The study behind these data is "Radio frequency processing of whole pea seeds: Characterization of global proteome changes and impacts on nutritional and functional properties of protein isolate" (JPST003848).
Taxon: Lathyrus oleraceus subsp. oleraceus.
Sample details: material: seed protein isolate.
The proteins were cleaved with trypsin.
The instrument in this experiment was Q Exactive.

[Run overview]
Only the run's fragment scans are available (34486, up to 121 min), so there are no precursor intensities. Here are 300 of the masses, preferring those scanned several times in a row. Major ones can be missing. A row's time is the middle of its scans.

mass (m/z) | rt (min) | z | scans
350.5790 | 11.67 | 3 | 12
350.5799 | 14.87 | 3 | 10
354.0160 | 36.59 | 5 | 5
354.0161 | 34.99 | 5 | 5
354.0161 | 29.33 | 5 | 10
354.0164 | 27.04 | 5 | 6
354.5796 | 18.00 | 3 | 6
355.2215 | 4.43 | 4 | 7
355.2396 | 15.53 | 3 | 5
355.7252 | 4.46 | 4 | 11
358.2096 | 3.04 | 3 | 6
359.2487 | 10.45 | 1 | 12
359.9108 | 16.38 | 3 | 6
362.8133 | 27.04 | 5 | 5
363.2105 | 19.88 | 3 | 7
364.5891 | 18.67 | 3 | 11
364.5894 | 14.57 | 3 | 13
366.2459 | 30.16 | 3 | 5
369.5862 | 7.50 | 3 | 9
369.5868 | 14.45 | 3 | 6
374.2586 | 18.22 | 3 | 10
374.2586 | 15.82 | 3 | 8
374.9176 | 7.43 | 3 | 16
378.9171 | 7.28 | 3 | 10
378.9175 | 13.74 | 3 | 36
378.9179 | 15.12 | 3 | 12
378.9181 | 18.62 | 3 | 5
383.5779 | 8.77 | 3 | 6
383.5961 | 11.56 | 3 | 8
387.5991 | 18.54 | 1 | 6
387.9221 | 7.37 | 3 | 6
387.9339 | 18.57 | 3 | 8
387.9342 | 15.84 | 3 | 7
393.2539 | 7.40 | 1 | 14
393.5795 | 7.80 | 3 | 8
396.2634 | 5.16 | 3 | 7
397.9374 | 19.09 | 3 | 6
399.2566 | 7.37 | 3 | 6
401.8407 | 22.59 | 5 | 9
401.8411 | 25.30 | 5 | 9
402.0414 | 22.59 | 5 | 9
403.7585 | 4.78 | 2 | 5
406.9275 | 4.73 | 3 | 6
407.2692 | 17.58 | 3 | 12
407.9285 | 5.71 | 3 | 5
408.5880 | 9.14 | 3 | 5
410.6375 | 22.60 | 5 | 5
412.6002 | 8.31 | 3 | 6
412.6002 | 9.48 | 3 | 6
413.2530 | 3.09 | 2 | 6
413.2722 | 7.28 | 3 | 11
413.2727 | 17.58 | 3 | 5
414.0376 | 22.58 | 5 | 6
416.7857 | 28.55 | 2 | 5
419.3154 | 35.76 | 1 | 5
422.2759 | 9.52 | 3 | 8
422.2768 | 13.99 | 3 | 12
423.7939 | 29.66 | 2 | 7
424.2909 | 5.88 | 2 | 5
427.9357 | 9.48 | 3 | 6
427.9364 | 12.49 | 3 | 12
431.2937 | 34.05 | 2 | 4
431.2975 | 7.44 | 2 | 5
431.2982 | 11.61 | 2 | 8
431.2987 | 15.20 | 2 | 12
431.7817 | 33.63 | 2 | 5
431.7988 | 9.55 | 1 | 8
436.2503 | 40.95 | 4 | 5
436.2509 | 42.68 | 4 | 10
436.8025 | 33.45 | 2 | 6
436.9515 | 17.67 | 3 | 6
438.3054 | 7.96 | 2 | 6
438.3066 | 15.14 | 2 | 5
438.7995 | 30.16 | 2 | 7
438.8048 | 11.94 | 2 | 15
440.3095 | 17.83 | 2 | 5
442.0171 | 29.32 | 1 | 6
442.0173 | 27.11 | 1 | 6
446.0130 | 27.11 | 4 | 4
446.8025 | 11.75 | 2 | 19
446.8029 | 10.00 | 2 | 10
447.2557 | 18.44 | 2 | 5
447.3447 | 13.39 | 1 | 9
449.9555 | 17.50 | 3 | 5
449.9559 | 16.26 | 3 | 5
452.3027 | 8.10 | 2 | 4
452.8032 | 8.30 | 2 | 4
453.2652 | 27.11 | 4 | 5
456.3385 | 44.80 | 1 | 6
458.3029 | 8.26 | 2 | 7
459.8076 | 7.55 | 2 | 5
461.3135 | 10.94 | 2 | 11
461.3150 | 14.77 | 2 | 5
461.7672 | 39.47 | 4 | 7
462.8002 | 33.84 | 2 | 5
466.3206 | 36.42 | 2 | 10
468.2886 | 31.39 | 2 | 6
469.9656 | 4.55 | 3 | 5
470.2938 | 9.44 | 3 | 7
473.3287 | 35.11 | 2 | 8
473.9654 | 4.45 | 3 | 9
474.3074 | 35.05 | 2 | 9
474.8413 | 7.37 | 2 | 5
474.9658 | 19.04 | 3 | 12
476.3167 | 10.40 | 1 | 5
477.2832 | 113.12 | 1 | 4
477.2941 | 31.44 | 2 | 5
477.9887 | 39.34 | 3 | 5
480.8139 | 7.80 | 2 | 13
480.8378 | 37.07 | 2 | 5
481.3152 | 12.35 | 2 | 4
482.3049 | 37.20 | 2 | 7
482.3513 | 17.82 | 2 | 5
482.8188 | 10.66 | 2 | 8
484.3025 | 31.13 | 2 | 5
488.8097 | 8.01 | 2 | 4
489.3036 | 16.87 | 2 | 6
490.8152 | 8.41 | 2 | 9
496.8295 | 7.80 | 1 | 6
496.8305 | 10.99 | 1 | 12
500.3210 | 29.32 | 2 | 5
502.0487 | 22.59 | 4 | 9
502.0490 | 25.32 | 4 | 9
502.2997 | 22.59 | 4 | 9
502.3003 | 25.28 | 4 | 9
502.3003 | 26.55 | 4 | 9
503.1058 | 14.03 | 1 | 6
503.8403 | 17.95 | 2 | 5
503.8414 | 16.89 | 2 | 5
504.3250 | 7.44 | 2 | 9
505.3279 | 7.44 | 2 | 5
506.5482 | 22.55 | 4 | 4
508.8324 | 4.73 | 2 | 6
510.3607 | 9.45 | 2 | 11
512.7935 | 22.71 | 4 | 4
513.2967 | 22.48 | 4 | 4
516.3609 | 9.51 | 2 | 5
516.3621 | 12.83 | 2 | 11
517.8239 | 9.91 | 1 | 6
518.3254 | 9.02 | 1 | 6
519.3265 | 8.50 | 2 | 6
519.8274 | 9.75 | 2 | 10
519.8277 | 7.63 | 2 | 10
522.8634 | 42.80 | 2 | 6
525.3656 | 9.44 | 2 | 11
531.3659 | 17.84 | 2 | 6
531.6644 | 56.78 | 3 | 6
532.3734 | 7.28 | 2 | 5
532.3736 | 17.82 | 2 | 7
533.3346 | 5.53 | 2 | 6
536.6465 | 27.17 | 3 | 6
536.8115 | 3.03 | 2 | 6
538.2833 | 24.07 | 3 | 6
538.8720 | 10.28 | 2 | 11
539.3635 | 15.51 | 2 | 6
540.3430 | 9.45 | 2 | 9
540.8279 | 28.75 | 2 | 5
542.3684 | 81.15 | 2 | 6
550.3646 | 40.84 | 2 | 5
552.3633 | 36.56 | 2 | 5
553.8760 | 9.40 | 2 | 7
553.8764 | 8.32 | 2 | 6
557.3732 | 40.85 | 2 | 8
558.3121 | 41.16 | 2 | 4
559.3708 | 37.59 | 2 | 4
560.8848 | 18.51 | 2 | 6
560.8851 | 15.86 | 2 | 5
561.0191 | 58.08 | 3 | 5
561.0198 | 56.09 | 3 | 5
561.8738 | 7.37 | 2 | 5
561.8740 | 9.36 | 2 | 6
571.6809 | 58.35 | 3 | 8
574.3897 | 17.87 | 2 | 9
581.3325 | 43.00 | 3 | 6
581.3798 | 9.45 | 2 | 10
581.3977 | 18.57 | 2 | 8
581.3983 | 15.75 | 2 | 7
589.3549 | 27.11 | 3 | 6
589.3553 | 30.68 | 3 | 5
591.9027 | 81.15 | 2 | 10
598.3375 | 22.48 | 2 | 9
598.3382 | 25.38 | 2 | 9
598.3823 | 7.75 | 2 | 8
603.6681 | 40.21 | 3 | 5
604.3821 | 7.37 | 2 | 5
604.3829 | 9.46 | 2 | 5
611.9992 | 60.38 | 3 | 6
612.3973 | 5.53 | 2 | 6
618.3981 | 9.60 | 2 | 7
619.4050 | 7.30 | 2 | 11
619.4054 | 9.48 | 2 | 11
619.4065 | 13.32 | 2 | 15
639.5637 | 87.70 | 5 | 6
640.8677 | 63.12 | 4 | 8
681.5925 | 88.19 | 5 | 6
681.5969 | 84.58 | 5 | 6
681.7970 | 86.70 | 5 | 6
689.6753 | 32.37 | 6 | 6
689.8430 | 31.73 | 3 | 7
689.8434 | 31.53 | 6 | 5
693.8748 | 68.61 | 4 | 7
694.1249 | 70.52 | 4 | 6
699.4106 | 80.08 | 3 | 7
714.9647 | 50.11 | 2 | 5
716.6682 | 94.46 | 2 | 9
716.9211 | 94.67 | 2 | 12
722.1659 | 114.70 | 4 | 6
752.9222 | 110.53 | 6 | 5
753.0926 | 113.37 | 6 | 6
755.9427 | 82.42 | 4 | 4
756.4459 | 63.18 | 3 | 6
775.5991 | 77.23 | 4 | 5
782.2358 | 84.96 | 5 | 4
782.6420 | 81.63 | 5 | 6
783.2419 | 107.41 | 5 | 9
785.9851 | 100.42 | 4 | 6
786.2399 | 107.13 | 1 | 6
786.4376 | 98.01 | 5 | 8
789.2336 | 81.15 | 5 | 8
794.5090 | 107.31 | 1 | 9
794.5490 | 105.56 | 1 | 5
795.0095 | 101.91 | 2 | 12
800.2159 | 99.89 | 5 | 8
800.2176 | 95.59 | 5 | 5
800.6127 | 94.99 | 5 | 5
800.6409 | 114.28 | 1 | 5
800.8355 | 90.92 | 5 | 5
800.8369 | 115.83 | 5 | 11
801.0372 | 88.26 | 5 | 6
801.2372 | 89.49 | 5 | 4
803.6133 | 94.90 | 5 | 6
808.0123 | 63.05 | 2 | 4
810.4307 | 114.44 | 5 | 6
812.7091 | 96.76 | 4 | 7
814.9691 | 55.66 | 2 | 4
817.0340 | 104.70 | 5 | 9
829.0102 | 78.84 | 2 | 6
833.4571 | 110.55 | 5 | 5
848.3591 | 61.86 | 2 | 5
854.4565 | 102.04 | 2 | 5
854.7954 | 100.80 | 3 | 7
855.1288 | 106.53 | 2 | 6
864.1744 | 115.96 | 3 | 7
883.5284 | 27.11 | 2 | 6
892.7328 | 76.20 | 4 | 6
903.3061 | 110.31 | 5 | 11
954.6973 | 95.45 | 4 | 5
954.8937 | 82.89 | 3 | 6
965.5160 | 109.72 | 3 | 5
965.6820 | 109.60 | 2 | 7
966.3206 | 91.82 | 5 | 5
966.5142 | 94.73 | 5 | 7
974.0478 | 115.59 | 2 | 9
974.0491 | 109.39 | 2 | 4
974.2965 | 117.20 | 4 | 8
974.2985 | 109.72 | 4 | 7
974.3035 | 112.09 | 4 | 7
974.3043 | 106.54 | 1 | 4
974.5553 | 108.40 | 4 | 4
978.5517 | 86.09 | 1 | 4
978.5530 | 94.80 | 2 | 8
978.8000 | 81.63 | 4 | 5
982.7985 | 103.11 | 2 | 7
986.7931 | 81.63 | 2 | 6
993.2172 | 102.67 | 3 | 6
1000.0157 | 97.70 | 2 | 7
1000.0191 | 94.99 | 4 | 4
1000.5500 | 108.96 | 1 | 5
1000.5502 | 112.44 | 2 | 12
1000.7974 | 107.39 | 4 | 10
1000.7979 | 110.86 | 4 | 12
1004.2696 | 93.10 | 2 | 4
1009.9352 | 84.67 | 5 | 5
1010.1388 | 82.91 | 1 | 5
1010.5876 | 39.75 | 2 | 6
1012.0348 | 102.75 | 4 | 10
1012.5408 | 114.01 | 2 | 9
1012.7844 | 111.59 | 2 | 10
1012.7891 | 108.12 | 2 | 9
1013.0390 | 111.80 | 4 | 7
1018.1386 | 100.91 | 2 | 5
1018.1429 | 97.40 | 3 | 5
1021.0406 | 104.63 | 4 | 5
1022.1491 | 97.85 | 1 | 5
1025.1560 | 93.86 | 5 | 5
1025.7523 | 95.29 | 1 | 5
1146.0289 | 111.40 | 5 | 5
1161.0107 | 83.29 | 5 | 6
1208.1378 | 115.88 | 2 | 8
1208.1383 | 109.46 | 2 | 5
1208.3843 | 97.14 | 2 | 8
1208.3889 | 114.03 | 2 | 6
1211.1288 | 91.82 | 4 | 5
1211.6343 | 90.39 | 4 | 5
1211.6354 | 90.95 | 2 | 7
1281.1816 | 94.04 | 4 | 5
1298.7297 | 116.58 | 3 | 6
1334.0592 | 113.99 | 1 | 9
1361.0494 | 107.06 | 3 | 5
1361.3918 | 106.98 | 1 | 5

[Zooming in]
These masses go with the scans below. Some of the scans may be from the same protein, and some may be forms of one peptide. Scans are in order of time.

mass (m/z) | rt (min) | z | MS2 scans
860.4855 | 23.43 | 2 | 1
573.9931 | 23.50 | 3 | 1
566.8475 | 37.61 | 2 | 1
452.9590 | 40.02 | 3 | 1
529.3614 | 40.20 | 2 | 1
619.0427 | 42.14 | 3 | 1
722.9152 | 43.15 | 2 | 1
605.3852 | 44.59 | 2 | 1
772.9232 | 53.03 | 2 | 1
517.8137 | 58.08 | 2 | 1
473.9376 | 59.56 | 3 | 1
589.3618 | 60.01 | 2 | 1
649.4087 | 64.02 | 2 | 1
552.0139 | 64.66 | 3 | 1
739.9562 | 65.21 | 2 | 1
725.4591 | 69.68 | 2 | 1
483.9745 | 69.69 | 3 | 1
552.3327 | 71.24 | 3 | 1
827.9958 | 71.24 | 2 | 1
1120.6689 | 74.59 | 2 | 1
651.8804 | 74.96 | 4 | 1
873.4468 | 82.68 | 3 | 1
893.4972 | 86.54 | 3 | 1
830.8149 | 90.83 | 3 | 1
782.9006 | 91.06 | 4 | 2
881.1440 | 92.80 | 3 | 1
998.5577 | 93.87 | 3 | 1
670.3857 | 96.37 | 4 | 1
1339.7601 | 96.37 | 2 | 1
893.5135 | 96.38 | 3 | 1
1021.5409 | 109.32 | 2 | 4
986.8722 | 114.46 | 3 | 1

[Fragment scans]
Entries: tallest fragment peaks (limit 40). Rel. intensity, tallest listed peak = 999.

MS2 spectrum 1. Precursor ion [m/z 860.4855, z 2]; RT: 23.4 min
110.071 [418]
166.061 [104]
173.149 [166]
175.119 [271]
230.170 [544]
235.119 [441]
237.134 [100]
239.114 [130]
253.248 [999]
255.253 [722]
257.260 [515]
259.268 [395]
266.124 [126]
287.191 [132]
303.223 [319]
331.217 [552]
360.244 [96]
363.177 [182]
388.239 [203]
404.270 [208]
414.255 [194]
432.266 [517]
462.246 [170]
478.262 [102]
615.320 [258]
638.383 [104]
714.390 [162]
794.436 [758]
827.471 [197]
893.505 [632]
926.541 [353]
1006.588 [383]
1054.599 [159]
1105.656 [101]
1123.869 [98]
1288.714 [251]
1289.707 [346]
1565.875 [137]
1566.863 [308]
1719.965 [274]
Candidate sequences:
- [TMT6plex]-TTPHQVLVHTTTR, 99%
Peak assignments: H immonium (110.071), y1 (175.119), cleaved tag (230.170), int(PH) (235.119), int(VH) (237.134), int(HT) (239.114), int(HQ) (266.124), a1 (303.223), b1 (331.217), int(PHQ) (363.177), a2 (404.270), b2-H2O (414.255), b2 (432.266), int(PHQV) (462.246), y4 (478.262), y5 (615.320), y6 (714.390), b5 (794.436), y7 (827.471), b6 (893.505), y8 (926.541), b7 (1006.588), y9 (1054.599), b8 (1105.656), y11 (1288.714), y11 13C (1289.707), parent (1719.965)

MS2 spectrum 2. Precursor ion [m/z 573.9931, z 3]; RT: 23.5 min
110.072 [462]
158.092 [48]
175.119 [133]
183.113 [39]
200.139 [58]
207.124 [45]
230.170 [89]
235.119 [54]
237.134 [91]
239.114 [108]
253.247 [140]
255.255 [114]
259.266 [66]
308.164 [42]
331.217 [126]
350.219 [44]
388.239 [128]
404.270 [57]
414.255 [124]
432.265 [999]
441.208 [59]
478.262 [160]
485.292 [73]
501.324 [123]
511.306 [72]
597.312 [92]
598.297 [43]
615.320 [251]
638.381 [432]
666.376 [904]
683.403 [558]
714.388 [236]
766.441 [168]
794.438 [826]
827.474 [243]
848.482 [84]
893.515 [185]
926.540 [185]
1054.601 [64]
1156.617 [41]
The same neutral mass as scan 1, at another charge and at about the same time. The peaks in common include scan 1's b5, y1, y4, y5, y6, y7, y8 and y9.
Candidate sequences:
- [TMT6plex]-TTPHQVLVHTTTR, 99%
Peak assignments: H immonium (110.072), y1-NH3 (158.092), y1 (175.119), int(PH-CO) (207.124), cleaved tag (230.170), int(PH) (235.119), int(VH) (237.134), int(HT) (239.114), y5^2 (308.164), b1 (331.217), int(LVH) (350.219), a2 (404.270), b2-H2O (414.255), b2 (432.265), int(HTTT) (441.208), y4 (478.262), a3 (501.324), b3-H2O (511.306), y5-H2O (597.312), y5-NH3 (598.297), y5 (615.320), a4 (638.381), b4 (666.376), y6 (714.388), a5 (766.441), b5 (794.438), y7 (827.474), y8 (926.540), y9 (1054.601)

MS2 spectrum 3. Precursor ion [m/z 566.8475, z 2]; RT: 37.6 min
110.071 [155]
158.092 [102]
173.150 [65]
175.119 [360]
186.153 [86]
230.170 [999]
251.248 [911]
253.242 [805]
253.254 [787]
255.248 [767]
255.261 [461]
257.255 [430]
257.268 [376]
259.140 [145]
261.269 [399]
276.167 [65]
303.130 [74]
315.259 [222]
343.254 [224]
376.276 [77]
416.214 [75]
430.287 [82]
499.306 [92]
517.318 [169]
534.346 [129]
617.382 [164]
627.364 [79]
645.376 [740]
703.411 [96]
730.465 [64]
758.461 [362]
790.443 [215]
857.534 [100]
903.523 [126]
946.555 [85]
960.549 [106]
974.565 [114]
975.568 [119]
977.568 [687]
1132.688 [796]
Candidate sequences:
- [TMT6plex]-LSSQIVTR, 99%
Peak assignments: y1-NH3 (158.092), y1 (175.119), cleaved tag (230.170), y2-NH3 (259.140), y2 (276.167), int(SSQ) (303.130), a1 (315.259), b1 (343.254), int(SSQI) (416.214), b2 (430.287), b3-H2O (499.306), b3 (517.318), a4 (617.382), b4-H2O (627.364), b4 (645.376), y6 (703.411), a5 (730.465), b5 (758.461), y7 (790.443), b6 (857.534), parent (1132.688)

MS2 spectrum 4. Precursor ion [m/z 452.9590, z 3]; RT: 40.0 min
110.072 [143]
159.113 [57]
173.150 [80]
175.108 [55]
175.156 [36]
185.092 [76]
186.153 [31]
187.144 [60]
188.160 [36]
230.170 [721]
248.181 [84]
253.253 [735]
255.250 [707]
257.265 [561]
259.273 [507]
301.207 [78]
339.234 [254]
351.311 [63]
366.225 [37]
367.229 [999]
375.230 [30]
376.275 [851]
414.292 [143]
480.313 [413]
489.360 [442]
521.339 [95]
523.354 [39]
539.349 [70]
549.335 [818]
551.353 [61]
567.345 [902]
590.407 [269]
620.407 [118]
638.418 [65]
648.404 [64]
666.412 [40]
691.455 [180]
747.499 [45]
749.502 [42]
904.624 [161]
Candidate sequences:
- [TMT6plex]-HLSVTTLK[TMT6plex], 99%
Peak assignments: H immonium (110.072), cleaved tag (230.170), a1 (339.234), b1 (367.229), b5-H2O^2 (375.230), y1 (376.275), b2 (480.313), y2 (489.360), a3 (539.349), b3-H2O (549.335), b3 (567.345), y3 (590.407), a4 (638.418), b4-H2O (648.404), b4 (666.412), y4 (691.455)

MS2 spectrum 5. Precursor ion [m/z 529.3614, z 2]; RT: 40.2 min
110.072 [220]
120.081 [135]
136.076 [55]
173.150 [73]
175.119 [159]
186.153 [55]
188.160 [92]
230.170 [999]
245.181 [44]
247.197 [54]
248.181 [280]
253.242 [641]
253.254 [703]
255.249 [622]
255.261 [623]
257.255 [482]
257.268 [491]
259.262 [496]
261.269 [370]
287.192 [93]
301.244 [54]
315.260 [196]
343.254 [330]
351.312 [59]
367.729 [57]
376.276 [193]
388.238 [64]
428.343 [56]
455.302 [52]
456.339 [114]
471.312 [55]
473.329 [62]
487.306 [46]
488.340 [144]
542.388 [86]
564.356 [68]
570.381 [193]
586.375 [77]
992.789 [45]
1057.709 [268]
Candidate sequences: not identified

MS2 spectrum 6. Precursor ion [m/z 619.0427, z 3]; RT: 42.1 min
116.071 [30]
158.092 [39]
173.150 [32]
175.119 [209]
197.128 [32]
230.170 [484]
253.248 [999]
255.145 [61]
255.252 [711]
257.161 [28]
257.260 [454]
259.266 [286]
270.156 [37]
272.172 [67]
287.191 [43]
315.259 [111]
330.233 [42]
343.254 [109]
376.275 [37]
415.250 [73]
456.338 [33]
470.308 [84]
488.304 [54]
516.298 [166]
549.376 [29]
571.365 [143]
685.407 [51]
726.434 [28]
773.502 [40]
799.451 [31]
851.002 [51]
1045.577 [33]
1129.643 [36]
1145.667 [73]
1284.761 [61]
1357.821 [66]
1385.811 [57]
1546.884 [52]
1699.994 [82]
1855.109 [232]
Candidate sequences:
- [TMT6plex]-ILDNNTQK[TMT6plex]PVVR, 99%
Peak assignments: y1-NH3 (158.092), y1 (175.119), cleaved tag (230.170), y2-NH3 (257.161), a1 (315.259), b1 (343.254), b2 (456.338), y4 (470.308), b3 (571.365), b4 (685.407), b5 (799.451), y9 (1284.761), a8 (1357.821), b8 (1385.811), parent (1855.109)

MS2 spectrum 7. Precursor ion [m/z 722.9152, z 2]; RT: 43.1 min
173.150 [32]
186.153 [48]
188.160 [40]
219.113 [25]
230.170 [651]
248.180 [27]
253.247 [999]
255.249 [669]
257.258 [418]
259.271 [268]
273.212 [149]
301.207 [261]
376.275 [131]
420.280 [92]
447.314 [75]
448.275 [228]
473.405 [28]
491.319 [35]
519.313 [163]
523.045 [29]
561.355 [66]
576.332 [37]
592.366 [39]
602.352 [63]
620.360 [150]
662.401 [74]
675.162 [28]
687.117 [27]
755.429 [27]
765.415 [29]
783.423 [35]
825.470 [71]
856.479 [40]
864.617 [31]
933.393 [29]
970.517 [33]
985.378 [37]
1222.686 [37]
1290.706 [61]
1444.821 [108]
Candidate sequences:
- [TMT6plex]-AFATYTNAK[TMT6plex], 99%
Peak assignments: cleaved tag (230.170), a1 (273.212), b1 (301.207), y1 (376.275), a2 (420.280), y2 (447.314), b2 (448.275), a3 (491.319), b3 (519.313), y3 (561.355), a4 (592.366), b4-H2O (602.352), b4 (620.360), y4 (662.401), a5 (755.429), b5-H2O (765.415), b5 (783.423), y5 (825.470), parent (1444.821)

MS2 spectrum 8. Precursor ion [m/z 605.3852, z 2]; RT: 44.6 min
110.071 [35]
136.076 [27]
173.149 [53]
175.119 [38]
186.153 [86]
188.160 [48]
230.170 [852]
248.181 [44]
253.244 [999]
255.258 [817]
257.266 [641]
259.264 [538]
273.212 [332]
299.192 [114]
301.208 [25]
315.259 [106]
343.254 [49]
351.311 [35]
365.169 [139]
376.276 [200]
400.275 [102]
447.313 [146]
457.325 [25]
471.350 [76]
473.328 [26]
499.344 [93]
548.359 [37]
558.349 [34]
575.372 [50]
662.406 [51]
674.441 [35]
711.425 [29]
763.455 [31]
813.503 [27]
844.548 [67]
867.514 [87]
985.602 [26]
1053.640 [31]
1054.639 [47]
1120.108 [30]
Candidate sequences:
- [TMT6plex]-IGVYTAK[TMT6plex], 99%
Peak assignments: Y immonium (136.076), cleaved tag (230.170), a1 (315.259), b1 (343.254), y1 (376.276), b2 (400.275), y2 (447.313), a3 (471.350), b3 (499.344), y3 (548.359), b4 (662.406), y4 (711.425), b5 (763.455), y6 (867.514)

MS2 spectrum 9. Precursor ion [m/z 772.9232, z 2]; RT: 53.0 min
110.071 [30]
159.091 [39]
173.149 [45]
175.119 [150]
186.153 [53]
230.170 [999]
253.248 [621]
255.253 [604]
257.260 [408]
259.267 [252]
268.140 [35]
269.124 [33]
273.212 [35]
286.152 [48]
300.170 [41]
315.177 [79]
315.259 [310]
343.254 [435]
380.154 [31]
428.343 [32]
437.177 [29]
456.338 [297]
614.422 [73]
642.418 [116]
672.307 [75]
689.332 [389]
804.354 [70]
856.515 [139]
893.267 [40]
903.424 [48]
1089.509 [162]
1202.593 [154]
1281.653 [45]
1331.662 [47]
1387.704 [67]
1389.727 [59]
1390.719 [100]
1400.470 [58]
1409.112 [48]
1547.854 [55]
Candidate sequences:
- [TMT6plex]-IIWVDNSGQQR, 99%
Peak assignments: W immonium (159.091), y1 (175.119), cleaved tag (230.170), y2-NH3 (286.152), a1 (315.259), b1 (343.254), a2 (428.343), b2 (456.338), a3 (614.422), b3 (642.418), y6-NH3 (672.307), y6 (689.332), y7 (804.354), b5 (856.515), y8 (903.424), y9 (1089.509), y10 (1202.593)

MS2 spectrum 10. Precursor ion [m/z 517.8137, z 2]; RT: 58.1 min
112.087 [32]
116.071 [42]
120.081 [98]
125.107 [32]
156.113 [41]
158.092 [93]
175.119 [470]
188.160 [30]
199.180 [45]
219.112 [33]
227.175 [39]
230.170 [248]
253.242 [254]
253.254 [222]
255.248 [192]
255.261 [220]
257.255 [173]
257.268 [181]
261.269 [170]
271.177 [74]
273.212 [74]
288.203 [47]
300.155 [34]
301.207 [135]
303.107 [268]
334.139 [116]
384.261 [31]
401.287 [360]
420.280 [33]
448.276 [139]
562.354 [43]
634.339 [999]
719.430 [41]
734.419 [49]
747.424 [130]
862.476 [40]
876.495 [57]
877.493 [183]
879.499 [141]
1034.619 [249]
Candidate sequences:
- [TMT6plex]-AFADLLR, 95%
Peak assignments: R-NH3 immonium (112.087), F immonium (120.081), y1-NH3 (158.092), y1 (175.119), int(LL-CO) (199.180), int(FA) (219.112), int(LL) (227.175), cleaved tag (230.170), y2-NH3 (271.177), a1 (273.212), y2 (288.203), int(ADL) (300.155), b1 (301.207), int(FAD) (334.139), y3-NH3 (384.261), y3 (401.287), a2 (420.280), b2 (448.276), b4 (634.339), a5 (719.430), y6 (734.419), b5 (747.424), parent (1034.619)

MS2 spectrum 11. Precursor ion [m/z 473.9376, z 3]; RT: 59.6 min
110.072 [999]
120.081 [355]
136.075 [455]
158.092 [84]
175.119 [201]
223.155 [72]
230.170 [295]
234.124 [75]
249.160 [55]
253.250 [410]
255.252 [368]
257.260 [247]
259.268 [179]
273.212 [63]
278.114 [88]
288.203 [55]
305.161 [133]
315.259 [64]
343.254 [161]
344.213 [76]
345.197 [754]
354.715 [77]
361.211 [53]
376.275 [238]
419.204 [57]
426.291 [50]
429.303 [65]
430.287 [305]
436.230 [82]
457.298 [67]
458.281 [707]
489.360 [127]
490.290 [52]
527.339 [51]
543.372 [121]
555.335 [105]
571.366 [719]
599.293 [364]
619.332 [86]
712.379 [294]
Candidate sequences:
- [TMT6plex]-DLLHLYNFR, 99%
Peak assignments: H immonium (110.072), F immonium (120.081), Y immonium (136.075), y1-NH3 (158.092), y1 (175.119), cleaved tag (230.170), int(YN) (278.114), y2-NH3 (305.161), b1 (345.197), b4^2 (354.715), y3-NH3 (419.204), a2 (430.287), y3 (436.230), b2 (458.281), a3 (543.372), b3 (571.366), y4 (599.293), y5 (712.379)

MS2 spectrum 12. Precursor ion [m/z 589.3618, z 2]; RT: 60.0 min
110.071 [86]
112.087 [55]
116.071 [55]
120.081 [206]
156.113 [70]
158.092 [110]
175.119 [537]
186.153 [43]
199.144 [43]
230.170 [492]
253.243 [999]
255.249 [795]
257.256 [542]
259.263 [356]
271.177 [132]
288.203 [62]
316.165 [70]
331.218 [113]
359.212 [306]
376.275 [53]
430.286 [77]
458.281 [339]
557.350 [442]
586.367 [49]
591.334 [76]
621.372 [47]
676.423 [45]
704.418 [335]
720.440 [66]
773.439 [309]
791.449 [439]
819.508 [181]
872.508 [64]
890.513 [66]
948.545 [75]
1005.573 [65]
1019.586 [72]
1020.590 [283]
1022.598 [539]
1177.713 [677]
Candidate sequences:
- [TMT6plex]-EVVFSVLR, 99%
Peak assignments: R-NH3 immonium (112.087), F immonium (120.081), y1-NH3 (158.092), y1 (175.119), int(VV) (199.144), cleaved tag (230.170), y2-NH3 (271.177), y2 (288.203), a1 (331.218), b1 (359.212), a2 (430.286), b2 (458.281), b3 (557.350), y5 (621.372), a4 (676.423), b4 (704.418), y6 (720.440), b5-H2O (773.439), b5 (791.449), y7 (819.508), b6-H2O (872.508), b6 (890.513), parent (1177.713)

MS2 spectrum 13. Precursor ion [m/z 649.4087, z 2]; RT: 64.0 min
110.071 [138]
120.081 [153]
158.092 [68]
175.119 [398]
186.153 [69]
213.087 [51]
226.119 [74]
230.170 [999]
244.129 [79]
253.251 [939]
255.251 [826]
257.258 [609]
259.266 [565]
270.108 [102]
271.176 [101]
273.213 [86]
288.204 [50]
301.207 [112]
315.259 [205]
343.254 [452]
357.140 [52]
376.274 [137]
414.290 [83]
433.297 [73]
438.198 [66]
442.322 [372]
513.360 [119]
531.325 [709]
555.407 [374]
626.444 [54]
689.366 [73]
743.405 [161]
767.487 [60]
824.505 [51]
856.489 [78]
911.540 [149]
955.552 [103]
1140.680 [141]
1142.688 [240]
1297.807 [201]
Candidate sequences:
- [TMT6plex]-LVLPDGSVLR, 99%
Peak assignments: y1-NH3 (158.092), y1 (175.119), int(GSV-H2O) (226.119), cleaved tag (230.170), int(GSV) (244.129), int(PDG) (270.108), y2-NH3 (271.176), y2 (288.204), a1 (315.259), b1 (343.254), int(PDGS) (357.140), b2 (442.322), y5 (531.325), b3 (555.407), y7 (743.405), b5 (767.487), b6 (824.505), y8 (856.489), b7 (911.540), y9 (955.552), parent (1297.807)

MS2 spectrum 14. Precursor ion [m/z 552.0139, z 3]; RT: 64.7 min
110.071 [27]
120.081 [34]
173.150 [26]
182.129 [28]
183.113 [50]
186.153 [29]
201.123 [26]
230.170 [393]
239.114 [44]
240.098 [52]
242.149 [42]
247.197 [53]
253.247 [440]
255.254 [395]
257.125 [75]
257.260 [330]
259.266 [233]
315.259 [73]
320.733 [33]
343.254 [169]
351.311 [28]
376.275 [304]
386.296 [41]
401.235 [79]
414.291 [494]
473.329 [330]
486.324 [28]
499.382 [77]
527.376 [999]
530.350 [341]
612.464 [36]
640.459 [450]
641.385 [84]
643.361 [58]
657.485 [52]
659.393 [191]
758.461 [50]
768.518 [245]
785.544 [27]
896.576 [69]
Candidate sequences:
- [TMT6plex]-IALLQQVEGPK[TMT6plex], 99%
Peak assignments: cleaved tag (230.170), int(LQ) (242.149), int(QQ) (257.125), a1 (315.259), b1 (343.254), y1 (376.275), a2 (386.296), b2 (414.291), y2 (473.329), a3 (499.382), b3 (527.376), y3 (530.350), a4 (612.464), b4 (640.459), y4-H2O (641.385), y4 (659.393), y5 (758.461), b5 (768.518), b6 (896.576)

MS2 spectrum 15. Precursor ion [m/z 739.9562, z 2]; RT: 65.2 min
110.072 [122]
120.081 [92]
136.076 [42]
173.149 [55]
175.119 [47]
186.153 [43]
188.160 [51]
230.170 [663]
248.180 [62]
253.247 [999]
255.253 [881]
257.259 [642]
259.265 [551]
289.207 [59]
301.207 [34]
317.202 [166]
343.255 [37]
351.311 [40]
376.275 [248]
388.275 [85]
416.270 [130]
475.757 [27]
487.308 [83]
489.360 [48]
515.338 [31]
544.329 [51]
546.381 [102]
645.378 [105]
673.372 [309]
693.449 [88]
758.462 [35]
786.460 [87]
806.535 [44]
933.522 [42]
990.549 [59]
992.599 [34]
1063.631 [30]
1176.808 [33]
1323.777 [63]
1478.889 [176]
Candidate sequences:
- [TMT6plex]-SVAGEIFGLK[TMT6plex], 99%
Peak assignments: F immonium (120.081), cleaved tag (230.170), a1 (289.207), b1 (317.202), y1 (376.275), a2 (388.275), b2 (416.270), b3 (487.308), y2 (489.360), b4 (544.329), y3 (546.381), a5 (645.378), b5 (673.372), y4 (693.449), a6 (758.462), b6 (786.460), y5 (806.535), b7 (933.522), b8 (990.549), y7 (992.599), y8 (1063.631), parent (1478.889)

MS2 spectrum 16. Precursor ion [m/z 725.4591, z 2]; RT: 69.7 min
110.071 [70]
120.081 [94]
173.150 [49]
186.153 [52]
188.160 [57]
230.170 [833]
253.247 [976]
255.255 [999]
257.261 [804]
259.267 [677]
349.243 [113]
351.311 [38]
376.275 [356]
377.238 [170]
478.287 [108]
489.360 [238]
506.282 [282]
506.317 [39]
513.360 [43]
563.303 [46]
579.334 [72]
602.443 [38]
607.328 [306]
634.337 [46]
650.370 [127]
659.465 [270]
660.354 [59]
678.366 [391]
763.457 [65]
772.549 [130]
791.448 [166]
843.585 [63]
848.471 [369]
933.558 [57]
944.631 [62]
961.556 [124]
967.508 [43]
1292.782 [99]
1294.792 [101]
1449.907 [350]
Candidate sequences:
- [TMT6plex]-FETAIGILK[TMT6plex], 99%
Peak assignments: F immonium (120.081), cleaved tag (230.170), a1 (349.243), y1 (376.275), b1 (377.238), a2 (478.287), y2 (489.360), b2 (506.282), a3 (579.334), y3 (602.443), b3 (607.328), a4 (650.370), y4 (659.465), b4-H2O (660.354), b4 (678.366), a5 (763.457), y5 (772.549), b5 (791.448), y6 (843.585), b6 (848.471), a7 (933.558), y7 (944.631), b7 (961.556), parent (1449.907)

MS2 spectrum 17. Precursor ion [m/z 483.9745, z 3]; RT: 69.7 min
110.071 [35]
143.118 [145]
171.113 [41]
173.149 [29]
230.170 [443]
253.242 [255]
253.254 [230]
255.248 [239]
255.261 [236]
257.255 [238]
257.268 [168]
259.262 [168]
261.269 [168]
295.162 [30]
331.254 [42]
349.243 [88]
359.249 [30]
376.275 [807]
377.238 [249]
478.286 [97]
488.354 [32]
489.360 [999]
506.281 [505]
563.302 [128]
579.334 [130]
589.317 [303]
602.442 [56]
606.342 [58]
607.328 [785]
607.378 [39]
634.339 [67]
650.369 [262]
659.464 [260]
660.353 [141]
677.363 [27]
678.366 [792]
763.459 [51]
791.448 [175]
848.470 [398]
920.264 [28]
The same neutral mass as scan 16, at another charge and at about the same time. The peaks in common include that scan's b3, b4, b5, b6, y1, y2, y3 and y4.
Candidate sequences:
- [TMT6plex]-FETAIGILK[TMT6plex], 99%
Peak assignments: int(IG-CO) (143.118), int(IG) (171.113), cleaved tag (230.170), a1 (349.243), y1-NH3 (359.249), y1 (376.275), b1 (377.238), a2 (478.286), y2 (489.360), b2 (506.281), a3 (579.334), b3-H2O (589.317), y3 (602.442), b3 (607.328), a4 (650.369), y4 (659.464), b4-H2O (660.353), b4 (678.366), a5 (763.459), b5 (791.448), b6 (848.470)

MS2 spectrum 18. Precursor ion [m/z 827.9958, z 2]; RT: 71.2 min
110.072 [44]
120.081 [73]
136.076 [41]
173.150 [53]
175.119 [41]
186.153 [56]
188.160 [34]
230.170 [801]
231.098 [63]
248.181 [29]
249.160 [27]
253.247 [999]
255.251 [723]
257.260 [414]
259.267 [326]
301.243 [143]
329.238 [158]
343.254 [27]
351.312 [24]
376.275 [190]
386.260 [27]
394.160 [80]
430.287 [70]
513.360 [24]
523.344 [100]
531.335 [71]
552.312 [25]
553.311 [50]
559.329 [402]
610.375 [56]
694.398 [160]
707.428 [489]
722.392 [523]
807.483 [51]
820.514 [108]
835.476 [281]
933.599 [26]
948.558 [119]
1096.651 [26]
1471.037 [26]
Candidate sequences:
- [TMT6plex]-VTEYIIPSFK[TMT6plex], 99%
Peak assignments: F immonium (120.081), Y immonium (136.076), cleaved tag (230.170), int(TE) (231.098), a1 (301.243), b1 (329.238), y1 (376.275), int(TEY) (394.160), b2 (430.287), y2 (523.344), a3 (531.335), b3 (559.329), y3 (610.375), a4 (694.398), y4 (707.428), b4 (722.392), a5 (807.483), y5 (820.514), b5 (835.476), y6 (933.599), b6 (948.558), y7 (1096.651)

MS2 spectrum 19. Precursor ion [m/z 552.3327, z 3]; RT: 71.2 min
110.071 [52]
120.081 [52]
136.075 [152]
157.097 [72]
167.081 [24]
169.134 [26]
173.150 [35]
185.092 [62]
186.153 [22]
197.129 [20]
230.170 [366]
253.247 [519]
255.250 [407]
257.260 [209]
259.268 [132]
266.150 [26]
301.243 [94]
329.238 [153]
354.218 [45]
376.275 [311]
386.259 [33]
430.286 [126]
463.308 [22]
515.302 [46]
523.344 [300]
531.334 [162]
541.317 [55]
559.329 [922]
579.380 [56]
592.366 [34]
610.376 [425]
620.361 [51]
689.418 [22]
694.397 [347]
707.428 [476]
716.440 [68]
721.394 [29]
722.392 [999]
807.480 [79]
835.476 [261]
The same neutral mass as scan 18, at another charge and at about the same time. The peaks in common include that scan's b2, b3, b4, b5, y1, y2, y3 and y4.
Candidate sequences:
- [TMT6plex]-VTEYIIPSFK[TMT6plex], 99%
Peak assignments: F immonium (120.081), Y immonium (136.075), int(PS-CO) (157.097), int(PS-H2O) (167.081), int(PS) (185.092), cleaved tag (230.170), a1 (301.243), b1 (329.238), y4^2 (354.218), y1 (376.275), b2 (430.286), y2 (523.344), a3 (531.334), b3-H2O (541.317), b3 (559.329), y3-H2O (592.366), y3 (610.376), y4-H2O (689.418), a4 (694.397), y4 (707.428), b4 (722.392), a5 (807.480), b5 (835.476)

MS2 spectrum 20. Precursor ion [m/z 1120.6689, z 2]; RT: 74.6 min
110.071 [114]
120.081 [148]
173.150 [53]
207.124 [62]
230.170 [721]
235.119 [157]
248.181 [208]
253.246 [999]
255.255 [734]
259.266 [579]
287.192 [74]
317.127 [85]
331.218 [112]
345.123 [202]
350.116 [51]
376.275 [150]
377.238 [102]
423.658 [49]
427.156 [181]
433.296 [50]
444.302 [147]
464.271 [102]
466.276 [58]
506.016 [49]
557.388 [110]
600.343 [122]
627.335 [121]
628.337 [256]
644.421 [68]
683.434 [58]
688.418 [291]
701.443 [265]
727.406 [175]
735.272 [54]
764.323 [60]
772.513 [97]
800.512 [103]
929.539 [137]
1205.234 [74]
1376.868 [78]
Candidate sequences:
- [TMT6plex]-TILSGVPDNIVLTPGTGK[TMT6plex], 99%
Peak assignments: cleaved tag (230.170), b1 (331.218), y1 (376.275), y2 (433.296), b2 (444.302), b3 (557.388), b4 (644.421), b5-H2O (683.434), y5 (688.418), b5 (701.443), a6 (772.513), b6 (800.512)

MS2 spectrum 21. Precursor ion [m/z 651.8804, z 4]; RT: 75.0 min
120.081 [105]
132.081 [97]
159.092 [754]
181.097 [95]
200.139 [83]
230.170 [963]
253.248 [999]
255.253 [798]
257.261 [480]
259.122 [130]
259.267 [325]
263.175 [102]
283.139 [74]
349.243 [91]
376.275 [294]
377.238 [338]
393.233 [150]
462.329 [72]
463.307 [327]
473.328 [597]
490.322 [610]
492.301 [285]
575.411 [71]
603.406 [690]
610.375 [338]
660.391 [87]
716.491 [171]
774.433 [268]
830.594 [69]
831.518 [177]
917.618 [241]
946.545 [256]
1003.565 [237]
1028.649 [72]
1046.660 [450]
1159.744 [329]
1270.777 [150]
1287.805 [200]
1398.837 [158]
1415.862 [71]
Candidate sequences:
- [TMT6plex]-FLIIDDGWQQIESK[TMT6plex]PK[TMT6plex], 99%
Peak assignments: F immonium (120.081), W immonium (159.092), cleaved tag (230.170), a1 (349.243), y1 (376.275), b1 (377.238), a2 (462.329), y2 (473.328), b2 (490.322), a3 (575.411), b3 (603.406), b4 (716.491), b5 (831.518), y4 (917.618), b6 (946.545), b7 (1003.565), y5-H2O (1028.649), y5 (1046.660), y6 (1159.744), y7-NH3 (1270.777), y7 (1287.805), y8-NH3 (1398.837), y8 (1415.862)

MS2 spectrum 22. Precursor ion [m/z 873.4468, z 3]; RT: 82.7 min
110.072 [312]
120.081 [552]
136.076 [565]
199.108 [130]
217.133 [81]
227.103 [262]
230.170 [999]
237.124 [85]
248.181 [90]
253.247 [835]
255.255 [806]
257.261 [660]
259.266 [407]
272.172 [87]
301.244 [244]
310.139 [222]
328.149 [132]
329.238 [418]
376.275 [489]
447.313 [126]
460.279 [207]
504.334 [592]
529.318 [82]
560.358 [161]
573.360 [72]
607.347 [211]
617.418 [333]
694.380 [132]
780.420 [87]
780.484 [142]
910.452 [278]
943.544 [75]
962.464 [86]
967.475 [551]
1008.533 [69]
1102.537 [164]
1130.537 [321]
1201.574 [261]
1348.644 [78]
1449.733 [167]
Candidate sequences:
- [TMT6plex]-VMFSTDGYAFPETYYLGAK[TMT6plex], 99%
Peak assignments: F immonium (120.081), Y immonium (136.076), int(PE-CO) (199.108), int(PE) (227.103), cleaved tag (230.170), a1 (301.244), int(PET-H2O) (310.139), int(PET) (328.149), b1 (329.238), y1 (376.275), y2 (447.313), b2 (460.279), y3 (504.334), b3 (607.347), y4 (617.418), b4 (694.380), y5 (780.484), b6 (910.452), y6 (943.544), b7 (967.475), a8 (1102.537), b8 (1130.537), b9 (1201.574), b10 (1348.644)

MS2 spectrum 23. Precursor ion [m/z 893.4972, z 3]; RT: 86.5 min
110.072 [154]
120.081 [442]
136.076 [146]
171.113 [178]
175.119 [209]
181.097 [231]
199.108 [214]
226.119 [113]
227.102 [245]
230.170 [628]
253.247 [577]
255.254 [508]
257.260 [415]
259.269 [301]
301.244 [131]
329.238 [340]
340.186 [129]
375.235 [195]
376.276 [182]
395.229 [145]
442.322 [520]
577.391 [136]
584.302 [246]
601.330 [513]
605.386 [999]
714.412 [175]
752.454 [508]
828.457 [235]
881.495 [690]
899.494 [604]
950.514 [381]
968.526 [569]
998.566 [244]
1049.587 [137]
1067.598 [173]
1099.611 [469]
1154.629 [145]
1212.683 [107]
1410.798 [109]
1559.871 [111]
Candidate sequences:
- [TMT6plex]-VLYFESVSNPTLTVANIPELSR, 99%
Peak assignments: F immonium (120.081), Y immonium (136.076), int(VA) (171.113), y1 (175.119), int(PT-H2O) (181.097), int(PT) (199.108), int(PE) (227.102), cleaved tag (230.170), a1 (301.244), b1 (329.238), int(IPE) (340.186), y3 (375.235), b2 (442.322), a3 (577.391), y5-NH3 (584.302), y5 (601.330), b3 (605.386), y6 (714.412), b4 (752.454), y7 (828.457), b5 (881.495), y8 (899.494), b6-H2O (950.514), b6 (968.526), y9 (998.566), b7-H2O (1049.587), b7 (1067.598), y10 (1099.611), b8 (1154.629), y11 (1212.683), y13 (1410.798)

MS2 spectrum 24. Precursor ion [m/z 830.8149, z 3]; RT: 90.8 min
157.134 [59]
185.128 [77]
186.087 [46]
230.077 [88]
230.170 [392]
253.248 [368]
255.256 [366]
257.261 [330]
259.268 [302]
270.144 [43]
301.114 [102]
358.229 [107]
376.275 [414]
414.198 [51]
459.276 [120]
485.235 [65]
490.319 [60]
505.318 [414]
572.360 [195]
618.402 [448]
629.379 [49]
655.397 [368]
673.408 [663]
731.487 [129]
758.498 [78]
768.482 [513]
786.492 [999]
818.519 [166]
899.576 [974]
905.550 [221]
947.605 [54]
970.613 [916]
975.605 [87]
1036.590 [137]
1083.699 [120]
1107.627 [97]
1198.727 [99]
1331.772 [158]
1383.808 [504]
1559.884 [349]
Candidate sequences:
- [TMT6plex]-QTITILAIDNAAMSSLLEK[TMT6plex], 99%
Peak assignments: int(LA-CO) (157.134), int(LA) (185.128), int(NA) (186.087), int(DN) (230.077), cleaved tag (230.170), int(DNA) (301.114), b1 (358.229), y1 (376.275), int(AIDN) (414.198), b2 (459.276), y2 (505.318), b3 (572.360), y3 (618.402), b4-H2O (655.397), b4 (673.408), y4 (731.487), a5 (758.498), b5-H2O (768.482), b5 (786.492), y5 (818.519), b6 (899.576), y6 (905.550), b7 (970.613), y7 (1036.590), b8 (1083.699), y8 (1107.627), b9 (1198.727), b11 (1383.808)

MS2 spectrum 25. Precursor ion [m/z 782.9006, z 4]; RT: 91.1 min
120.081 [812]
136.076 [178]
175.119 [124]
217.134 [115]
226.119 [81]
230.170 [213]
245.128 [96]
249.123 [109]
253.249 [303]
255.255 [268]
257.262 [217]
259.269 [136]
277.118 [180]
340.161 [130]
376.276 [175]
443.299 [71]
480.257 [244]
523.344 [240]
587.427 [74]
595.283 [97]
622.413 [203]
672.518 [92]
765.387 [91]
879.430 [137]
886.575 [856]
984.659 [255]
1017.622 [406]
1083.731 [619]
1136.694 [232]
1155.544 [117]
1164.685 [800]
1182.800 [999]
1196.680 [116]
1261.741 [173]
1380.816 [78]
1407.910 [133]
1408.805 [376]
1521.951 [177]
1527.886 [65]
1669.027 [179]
Candidate sequences: unassigned

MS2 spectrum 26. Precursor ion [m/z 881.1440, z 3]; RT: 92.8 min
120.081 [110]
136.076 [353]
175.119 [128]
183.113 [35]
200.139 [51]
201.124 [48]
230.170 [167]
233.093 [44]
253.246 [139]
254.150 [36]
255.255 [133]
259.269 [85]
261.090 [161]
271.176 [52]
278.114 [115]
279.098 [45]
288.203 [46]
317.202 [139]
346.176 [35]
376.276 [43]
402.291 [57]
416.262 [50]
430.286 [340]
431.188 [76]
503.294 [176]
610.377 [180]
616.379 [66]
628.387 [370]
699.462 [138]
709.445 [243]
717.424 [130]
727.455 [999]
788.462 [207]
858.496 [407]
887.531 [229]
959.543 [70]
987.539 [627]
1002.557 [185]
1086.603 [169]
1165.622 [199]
Candidate sequences:
- [TMT6plex]-SLPTVMEVYNLYDVATISQLR, 99%
Peak assignments: Y immonium (136.076), y1 (175.119), int(TV-H2O) (183.113), int(TV) (201.124), cleaved tag (230.170), int(ME-CO) (233.093), int(ME) (261.090), y2-NH3 (271.176), int(YN) (278.114), int(YD) (279.098), y2 (288.203), b1 (317.202), a2 (402.291), y3 (416.262), b2 (430.286), y4 (503.294), b4-H2O (610.377), y5 (616.379), b4 (628.387), a5 (699.462), b5-H2O (709.445), y6 (717.424), b5 (727.455), y7 (788.462), b6 (858.496), y8 (887.531), a7 (959.543), b7 (987.539), y9 (1002.557), b8 (1086.603), y10 (1165.622)

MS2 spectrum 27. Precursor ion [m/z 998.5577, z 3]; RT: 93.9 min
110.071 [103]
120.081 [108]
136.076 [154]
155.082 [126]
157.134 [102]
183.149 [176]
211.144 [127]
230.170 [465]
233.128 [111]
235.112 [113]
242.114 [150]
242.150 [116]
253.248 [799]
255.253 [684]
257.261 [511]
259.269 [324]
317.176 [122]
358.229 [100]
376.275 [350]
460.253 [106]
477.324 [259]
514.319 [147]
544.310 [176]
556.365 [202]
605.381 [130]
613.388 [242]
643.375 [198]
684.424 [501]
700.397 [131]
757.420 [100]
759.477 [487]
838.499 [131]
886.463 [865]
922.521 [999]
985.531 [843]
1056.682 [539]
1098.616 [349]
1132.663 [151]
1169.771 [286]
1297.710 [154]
Candidate sequences:
- [TMT6plex]-QWVGGEVIQALAYDVPIPGYQTK[TMT6plex] isolated at M+3, 99%
Peak assignments: Y immonium (136.076), int(PG) (155.082), int(PI-CO) (183.149), int(PI) (211.144), cleaved tag (230.170), int(IQ) (242.150), b1 (358.229), y1 (376.275), y2 (477.324), b2 (544.310), y3 (605.381), b3 (643.375), b4 (700.397), b5 (757.420), b6 (886.463), y6 (922.521), b7 (985.531), b8 (1098.616), y8 (1132.663), b10 (1297.710)

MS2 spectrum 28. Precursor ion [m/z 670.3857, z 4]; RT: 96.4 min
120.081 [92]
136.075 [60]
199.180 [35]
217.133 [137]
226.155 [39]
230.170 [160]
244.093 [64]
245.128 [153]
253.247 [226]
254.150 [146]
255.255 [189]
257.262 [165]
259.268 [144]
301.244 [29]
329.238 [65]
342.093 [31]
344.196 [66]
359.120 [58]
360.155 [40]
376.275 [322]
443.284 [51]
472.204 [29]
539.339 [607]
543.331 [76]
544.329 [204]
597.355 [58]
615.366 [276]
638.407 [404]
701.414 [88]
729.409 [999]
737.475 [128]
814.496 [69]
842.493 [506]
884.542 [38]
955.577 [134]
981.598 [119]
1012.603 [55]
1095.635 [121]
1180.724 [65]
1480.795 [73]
Candidate sequences:
- [TMT6plex]-VNTANIIGTLIDQDPFVVYK[TMT6plex], 99%
Peak assignments: F immonium (120.081), Y immonium (136.075), int(PF-CO) (217.133), cleaved tag (230.170), int(DQ) (244.093), int(PF) (245.128), a1 (301.244), b1 (329.238), int(PFV) (344.196), int(DQD) (359.120), int(DPF) (360.155), y1 (376.275), b2 (443.284), int(IDQD) (472.204), y2 (539.339), b3 (544.329), b4-H2O (597.355), b4 (615.366), y3 (638.407), a5 (701.414), b5 (729.409), y4 (737.475), a6 (814.496), b6 (842.493), y5 (884.542), b7 (955.577), y6 (981.598), b8 (1012.603), b9-H2O (1095.635)

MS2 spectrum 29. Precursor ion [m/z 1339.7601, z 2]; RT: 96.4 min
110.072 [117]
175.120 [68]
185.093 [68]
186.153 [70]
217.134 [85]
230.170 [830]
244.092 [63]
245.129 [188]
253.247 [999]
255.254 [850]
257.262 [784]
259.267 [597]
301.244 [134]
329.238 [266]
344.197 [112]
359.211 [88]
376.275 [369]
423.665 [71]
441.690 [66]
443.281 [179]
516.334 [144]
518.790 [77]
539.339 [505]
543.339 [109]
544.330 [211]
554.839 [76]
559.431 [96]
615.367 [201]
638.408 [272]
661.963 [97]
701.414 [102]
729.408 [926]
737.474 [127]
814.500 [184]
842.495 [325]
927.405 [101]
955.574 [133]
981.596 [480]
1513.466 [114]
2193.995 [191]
Same neutral mass as scan 28, in a different charge state and at about the same time. Shared peaks include scan 28's b5, b6, b7, y1, y2, y3, y4 and y6.
Candidate sequences:
- [TMT6plex]-VNTANIIGTLIDQDPFVVYK[TMT6plex], 99%
Peak assignments: int(PF-CO) (217.134), cleaved tag (230.170), int(DQ) (244.092), int(PF) (245.129), a1 (301.244), b1 (329.238), int(PFV) (344.197), y1 (376.275), b2 (443.281), a3 (516.334), y2 (539.339), b3 (544.330), b4 (615.367), y3 (638.408), a5 (701.414), b5 (729.408), y4 (737.474), a6 (814.500), b6 (842.495), b7 (955.574), y6 (981.596)

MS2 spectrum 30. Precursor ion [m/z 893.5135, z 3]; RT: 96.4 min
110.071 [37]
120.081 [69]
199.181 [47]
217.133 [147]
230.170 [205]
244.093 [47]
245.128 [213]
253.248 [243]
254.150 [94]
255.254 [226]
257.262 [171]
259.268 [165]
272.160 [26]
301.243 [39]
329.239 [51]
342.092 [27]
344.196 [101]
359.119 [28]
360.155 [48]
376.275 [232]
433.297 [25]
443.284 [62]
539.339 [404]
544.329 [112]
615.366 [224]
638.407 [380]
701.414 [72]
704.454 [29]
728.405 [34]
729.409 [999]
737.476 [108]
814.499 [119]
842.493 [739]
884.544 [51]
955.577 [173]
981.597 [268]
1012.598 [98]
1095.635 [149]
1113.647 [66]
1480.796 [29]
The same neutral mass as scan 28, at another charge and at about the same time. Shared peaks include scan 28's b7, b8, y1, y2, y3, y4, y5 and y6.
Candidate sequences:
- [TMT6plex]-VNTANIIGTLIDQDPFVVYK[TMT6plex], 99%
Peak assignments: F immonium (120.081), int(PF-CO) (217.133), cleaved tag (230.170), int(DQ) (244.093), int(PF) (245.128), int(IGT-H2O) (254.150), int(IGT) (272.160), a1 (301.243), b1 (329.239), int(PFV) (344.196), int(DQD) (359.119), int(DPF) (360.155), y1 (376.275), b2 (443.284), y2 (539.339), b3 (544.329), b4 (615.366), y3 (638.407), a5 (701.414), b5 (729.409), y4 (737.476), a6 (814.499), b6 (842.493), y5 (884.544), b7 (955.577), y6 (981.597), b8 (1012.598), b9-H2O (1095.635), b9 (1113.647)

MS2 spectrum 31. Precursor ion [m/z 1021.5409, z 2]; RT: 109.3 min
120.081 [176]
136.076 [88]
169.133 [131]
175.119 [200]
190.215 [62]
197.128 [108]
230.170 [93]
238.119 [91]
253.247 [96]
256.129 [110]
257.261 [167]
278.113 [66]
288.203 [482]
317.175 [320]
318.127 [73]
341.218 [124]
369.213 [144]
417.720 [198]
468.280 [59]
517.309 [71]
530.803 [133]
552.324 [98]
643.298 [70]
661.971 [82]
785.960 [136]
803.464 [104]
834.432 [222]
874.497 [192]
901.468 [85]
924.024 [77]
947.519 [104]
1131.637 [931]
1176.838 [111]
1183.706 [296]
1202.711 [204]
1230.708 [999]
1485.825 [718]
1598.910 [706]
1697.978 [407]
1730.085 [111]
Candidate sequences: no reliable match
Some peaks fit a peptide that may have been co-isolated: [TMT6plex]-FREGDIIAVPTGIVFWMYNDQDTPVIAVSLTDIR/4 at m/z 1021.03, with y1 (175.119), y2 (288.203), y7 (803.464), b5 (834.432), y8 (874.497), b6 (947.519), b8 (1131.637), y11 (1183.706), b9 (1230.708), b12 (1485.825), b13 (1598.910), b14 (1697.978)

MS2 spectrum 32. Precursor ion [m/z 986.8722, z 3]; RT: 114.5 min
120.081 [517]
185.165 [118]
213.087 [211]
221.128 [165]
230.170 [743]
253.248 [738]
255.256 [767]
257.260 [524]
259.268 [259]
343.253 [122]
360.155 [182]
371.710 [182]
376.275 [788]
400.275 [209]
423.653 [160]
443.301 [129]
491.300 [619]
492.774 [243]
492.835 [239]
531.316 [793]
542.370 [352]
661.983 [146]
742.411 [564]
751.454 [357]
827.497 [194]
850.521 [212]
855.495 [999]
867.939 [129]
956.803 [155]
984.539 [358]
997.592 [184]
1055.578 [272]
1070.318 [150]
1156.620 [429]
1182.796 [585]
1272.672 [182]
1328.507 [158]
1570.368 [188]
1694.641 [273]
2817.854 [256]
Candidate sequences:
- [TMT6plex]-IGMPNLEATFETLVDTFVFLDK[TMT6plex], 99%
Peak assignments: F immonium (120.081), cleaved tag (230.170), b1 (343.253), y1 (376.275), b2 (400.275), y2 (491.300), b3 (531.316), b5 (742.411), y4 (751.454), a6 (827.497), y5 (850.521), b6 (855.495), b7 (984.539), y6 (997.592), b8 (1055.578), b9 (1156.620)

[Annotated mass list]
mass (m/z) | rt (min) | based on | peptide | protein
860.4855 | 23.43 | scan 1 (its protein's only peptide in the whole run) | [TMT6plex]-TTPHQVLVHTTTR | Oleosin (A0A9D4Y0S6) (rests on one peptide)
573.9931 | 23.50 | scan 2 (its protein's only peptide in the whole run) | [TMT6plex]-TTPHQVLVHTTTR | Oleosin (A0A9D4Y0S6) (rests on one peptide)
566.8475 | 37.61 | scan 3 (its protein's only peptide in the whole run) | [TMT6plex]-LSSQIVTR | Eukaryotic translation initiation factor 3 subunit K (A0A9D4XAY7) (rests on one peptide)
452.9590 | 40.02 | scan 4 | [TMT6plex]-HLSVTTLK[TMT6plex] | Fasciclin-like arabinogalactan protein 2 (A0A9D4Y3Z7)
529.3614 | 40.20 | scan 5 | unknown | -
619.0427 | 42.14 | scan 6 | [TMT6plex]-ILDNNTQK[TMT6plex]PVVR | Alpha-1,4 glucan phosphorylase (A0A9D4WW19)
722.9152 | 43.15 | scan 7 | [TMT6plex]-AFATYTNAK[TMT6plex] | Alpha-1,4 glucan phosphorylase (A0A9D4WW19)
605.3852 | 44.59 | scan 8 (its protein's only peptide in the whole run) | [TMT6plex]-IGVYTAK[TMT6plex] | Acyl-[acyl-carrier-protein] desaturase (A0A9D4ZWV4) (rests on one peptide)
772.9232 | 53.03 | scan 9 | [TMT6plex]-IIWVDNSGQQR | GS catalytic domain-containing protein (A0A9D4W6A2)
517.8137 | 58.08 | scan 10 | [TMT6plex]-AFADLLR | Fasciclin-like arabinogalactan protein 2 (A0A9D4Y3Z7)
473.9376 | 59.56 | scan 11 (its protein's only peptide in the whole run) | [TMT6plex]-DLLHLYNFR | shikimate dehydrogenase (NADP(+)) (A0A9D4VM40) (rests on one peptide)
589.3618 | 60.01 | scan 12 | [TMT6plex]-EVVFSVLR | GS catalytic domain-containing protein (A0A9D4W6A2)
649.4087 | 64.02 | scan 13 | [TMT6plex]-LVLPDGSVLR | galactinol--sucrose galactosyltransferase (A0A9D5A611)
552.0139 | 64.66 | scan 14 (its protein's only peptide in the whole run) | [TMT6plex]-IALLQQVEGPK[TMT6plex] | Plant UBX domain-containing protein 10 (A0A9D4W2J0) (rests on one peptide)
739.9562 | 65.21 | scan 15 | [TMT6plex]-SVAGEIFGLK[TMT6plex] | GS catalytic domain-containing protein (A0A9D4W6A2)
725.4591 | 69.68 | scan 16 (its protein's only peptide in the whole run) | [TMT6plex]-FETAIGILK[TMT6plex] | ATP synthase 24 kDa subunit, mitochondrial (A0A9D4VI41) (rests on one peptide)
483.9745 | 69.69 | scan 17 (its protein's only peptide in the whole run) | [TMT6plex]-FETAIGILK[TMT6plex] | ATP synthase 24 kDa subunit, mitochondrial (A0A9D4VI41) (rests on one peptide)
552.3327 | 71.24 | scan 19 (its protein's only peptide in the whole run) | [TMT6plex]-VTEYIIPSFK[TMT6plex] | Eukaryotic translation initiation factor 3 subunit M (A0A9D5BFP1) (rests on one peptide)
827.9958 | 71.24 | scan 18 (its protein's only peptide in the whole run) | [TMT6plex]-VTEYIIPSFK[TMT6plex] | Eukaryotic translation initiation factor 3 subunit M (A0A9D5BFP1) (rests on one peptide)
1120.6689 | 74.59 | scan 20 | [TMT6plex]-TILSGVPDNIVLTPGTGK[TMT6plex] | galactinol--sucrose galactosyltransferase (A0A9D5A611)
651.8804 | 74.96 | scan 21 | [TMT6plex]-FLIIDDGWQQIESK[TMT6plex]PK[TMT6plex] | galactinol--sucrose galactosyltransferase (A0A9D5A611)
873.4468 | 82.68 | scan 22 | [TMT6plex]-VMFSTDGYAFPETYYLGAK[TMT6plex] | GS catalytic domain-containing protein (A0A9D4W6A2)
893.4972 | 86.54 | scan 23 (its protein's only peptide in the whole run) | [TMT6plex]-VLYFESVSNPTLTVANIPELSR | Methionine gamma-lyase (A0A9D5A579) (rests on one peptide)
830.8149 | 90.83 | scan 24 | [TMT6plex]-QTITILAIDNAAMSSLLEK[TMT6plex] | Fasciclin-like arabinogalactan protein 2 (A0A9D4Y3Z7)
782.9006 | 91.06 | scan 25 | unknown | -
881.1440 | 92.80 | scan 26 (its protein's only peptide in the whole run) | [TMT6plex]-SLPTVMEVYNLYDVATISQLR | NADH dehydrogenase [ubiquinone] 1 alpha subcomplex subunit 6 (A0A9D4XIP4) (rests on one peptide)
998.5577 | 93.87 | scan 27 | [TMT6plex]-QWVGGEVIQALAYDVPIPGYQTK[TMT6plex] isolated at M+3 | Alpha-1,4 glucan phosphorylase (A0A9D4WW19)
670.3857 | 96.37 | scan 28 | [TMT6plex]-VNTANIIGTLIDQDPFVVYK[TMT6plex] | Fasciclin-like arabinogalactan protein 2 (A0A9D4Y3Z7)
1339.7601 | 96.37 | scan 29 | [TMT6plex]-VNTANIIGTLIDQDPFVVYK[TMT6plex] | Fasciclin-like arabinogalactan protein 2 (A0A9D4Y3Z7)
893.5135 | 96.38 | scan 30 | [TMT6plex]-VNTANIIGTLIDQDPFVVYK[TMT6plex] | Fasciclin-like arabinogalactan protein 2 (A0A9D4Y3Z7)
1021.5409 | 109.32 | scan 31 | unknown | -
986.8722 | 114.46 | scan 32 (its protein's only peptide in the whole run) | [TMT6plex]-IGMPNLEATFETLVDTFVFLDK[TMT6plex] | Calcium-binding protein cml21 (A0A9D4XH71) (rests on one peptide)

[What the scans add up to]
- Scans 4, 10, 24, 28, 29 and 30: 4 peptides of Fasciclin-like arabinogalactan protein 2 (KIW84_020054, A0A9D4Y3Z7). These scans cover residues 65-91, 207-213 and 307-326 of its 415 residues.
- Scans 6, 7 and 27: 3 peptides of Alpha-1,4 glucan phosphorylase (KIW84_054599, A0A9D4WW19). These scans cover residues 221-243, 433-444 and 617-625 of its 842 residues.
- Scans 9, 12, 15 and 22: 4 peptides of GS catalytic domain-containing protein (KIW84_062061, A0A9D4W6A2). These scans cover residues 161-170, 320-338, 342-349 and 410-420 of its 836 residues.
- Scans 13, 20 and 21: 3 peptides of galactinol--sucrose galactosyltransferase (KIW84_062841, A0A9D5A611). These scans cover residues 51-68, 263-278 and 547-556 of its 776 residues.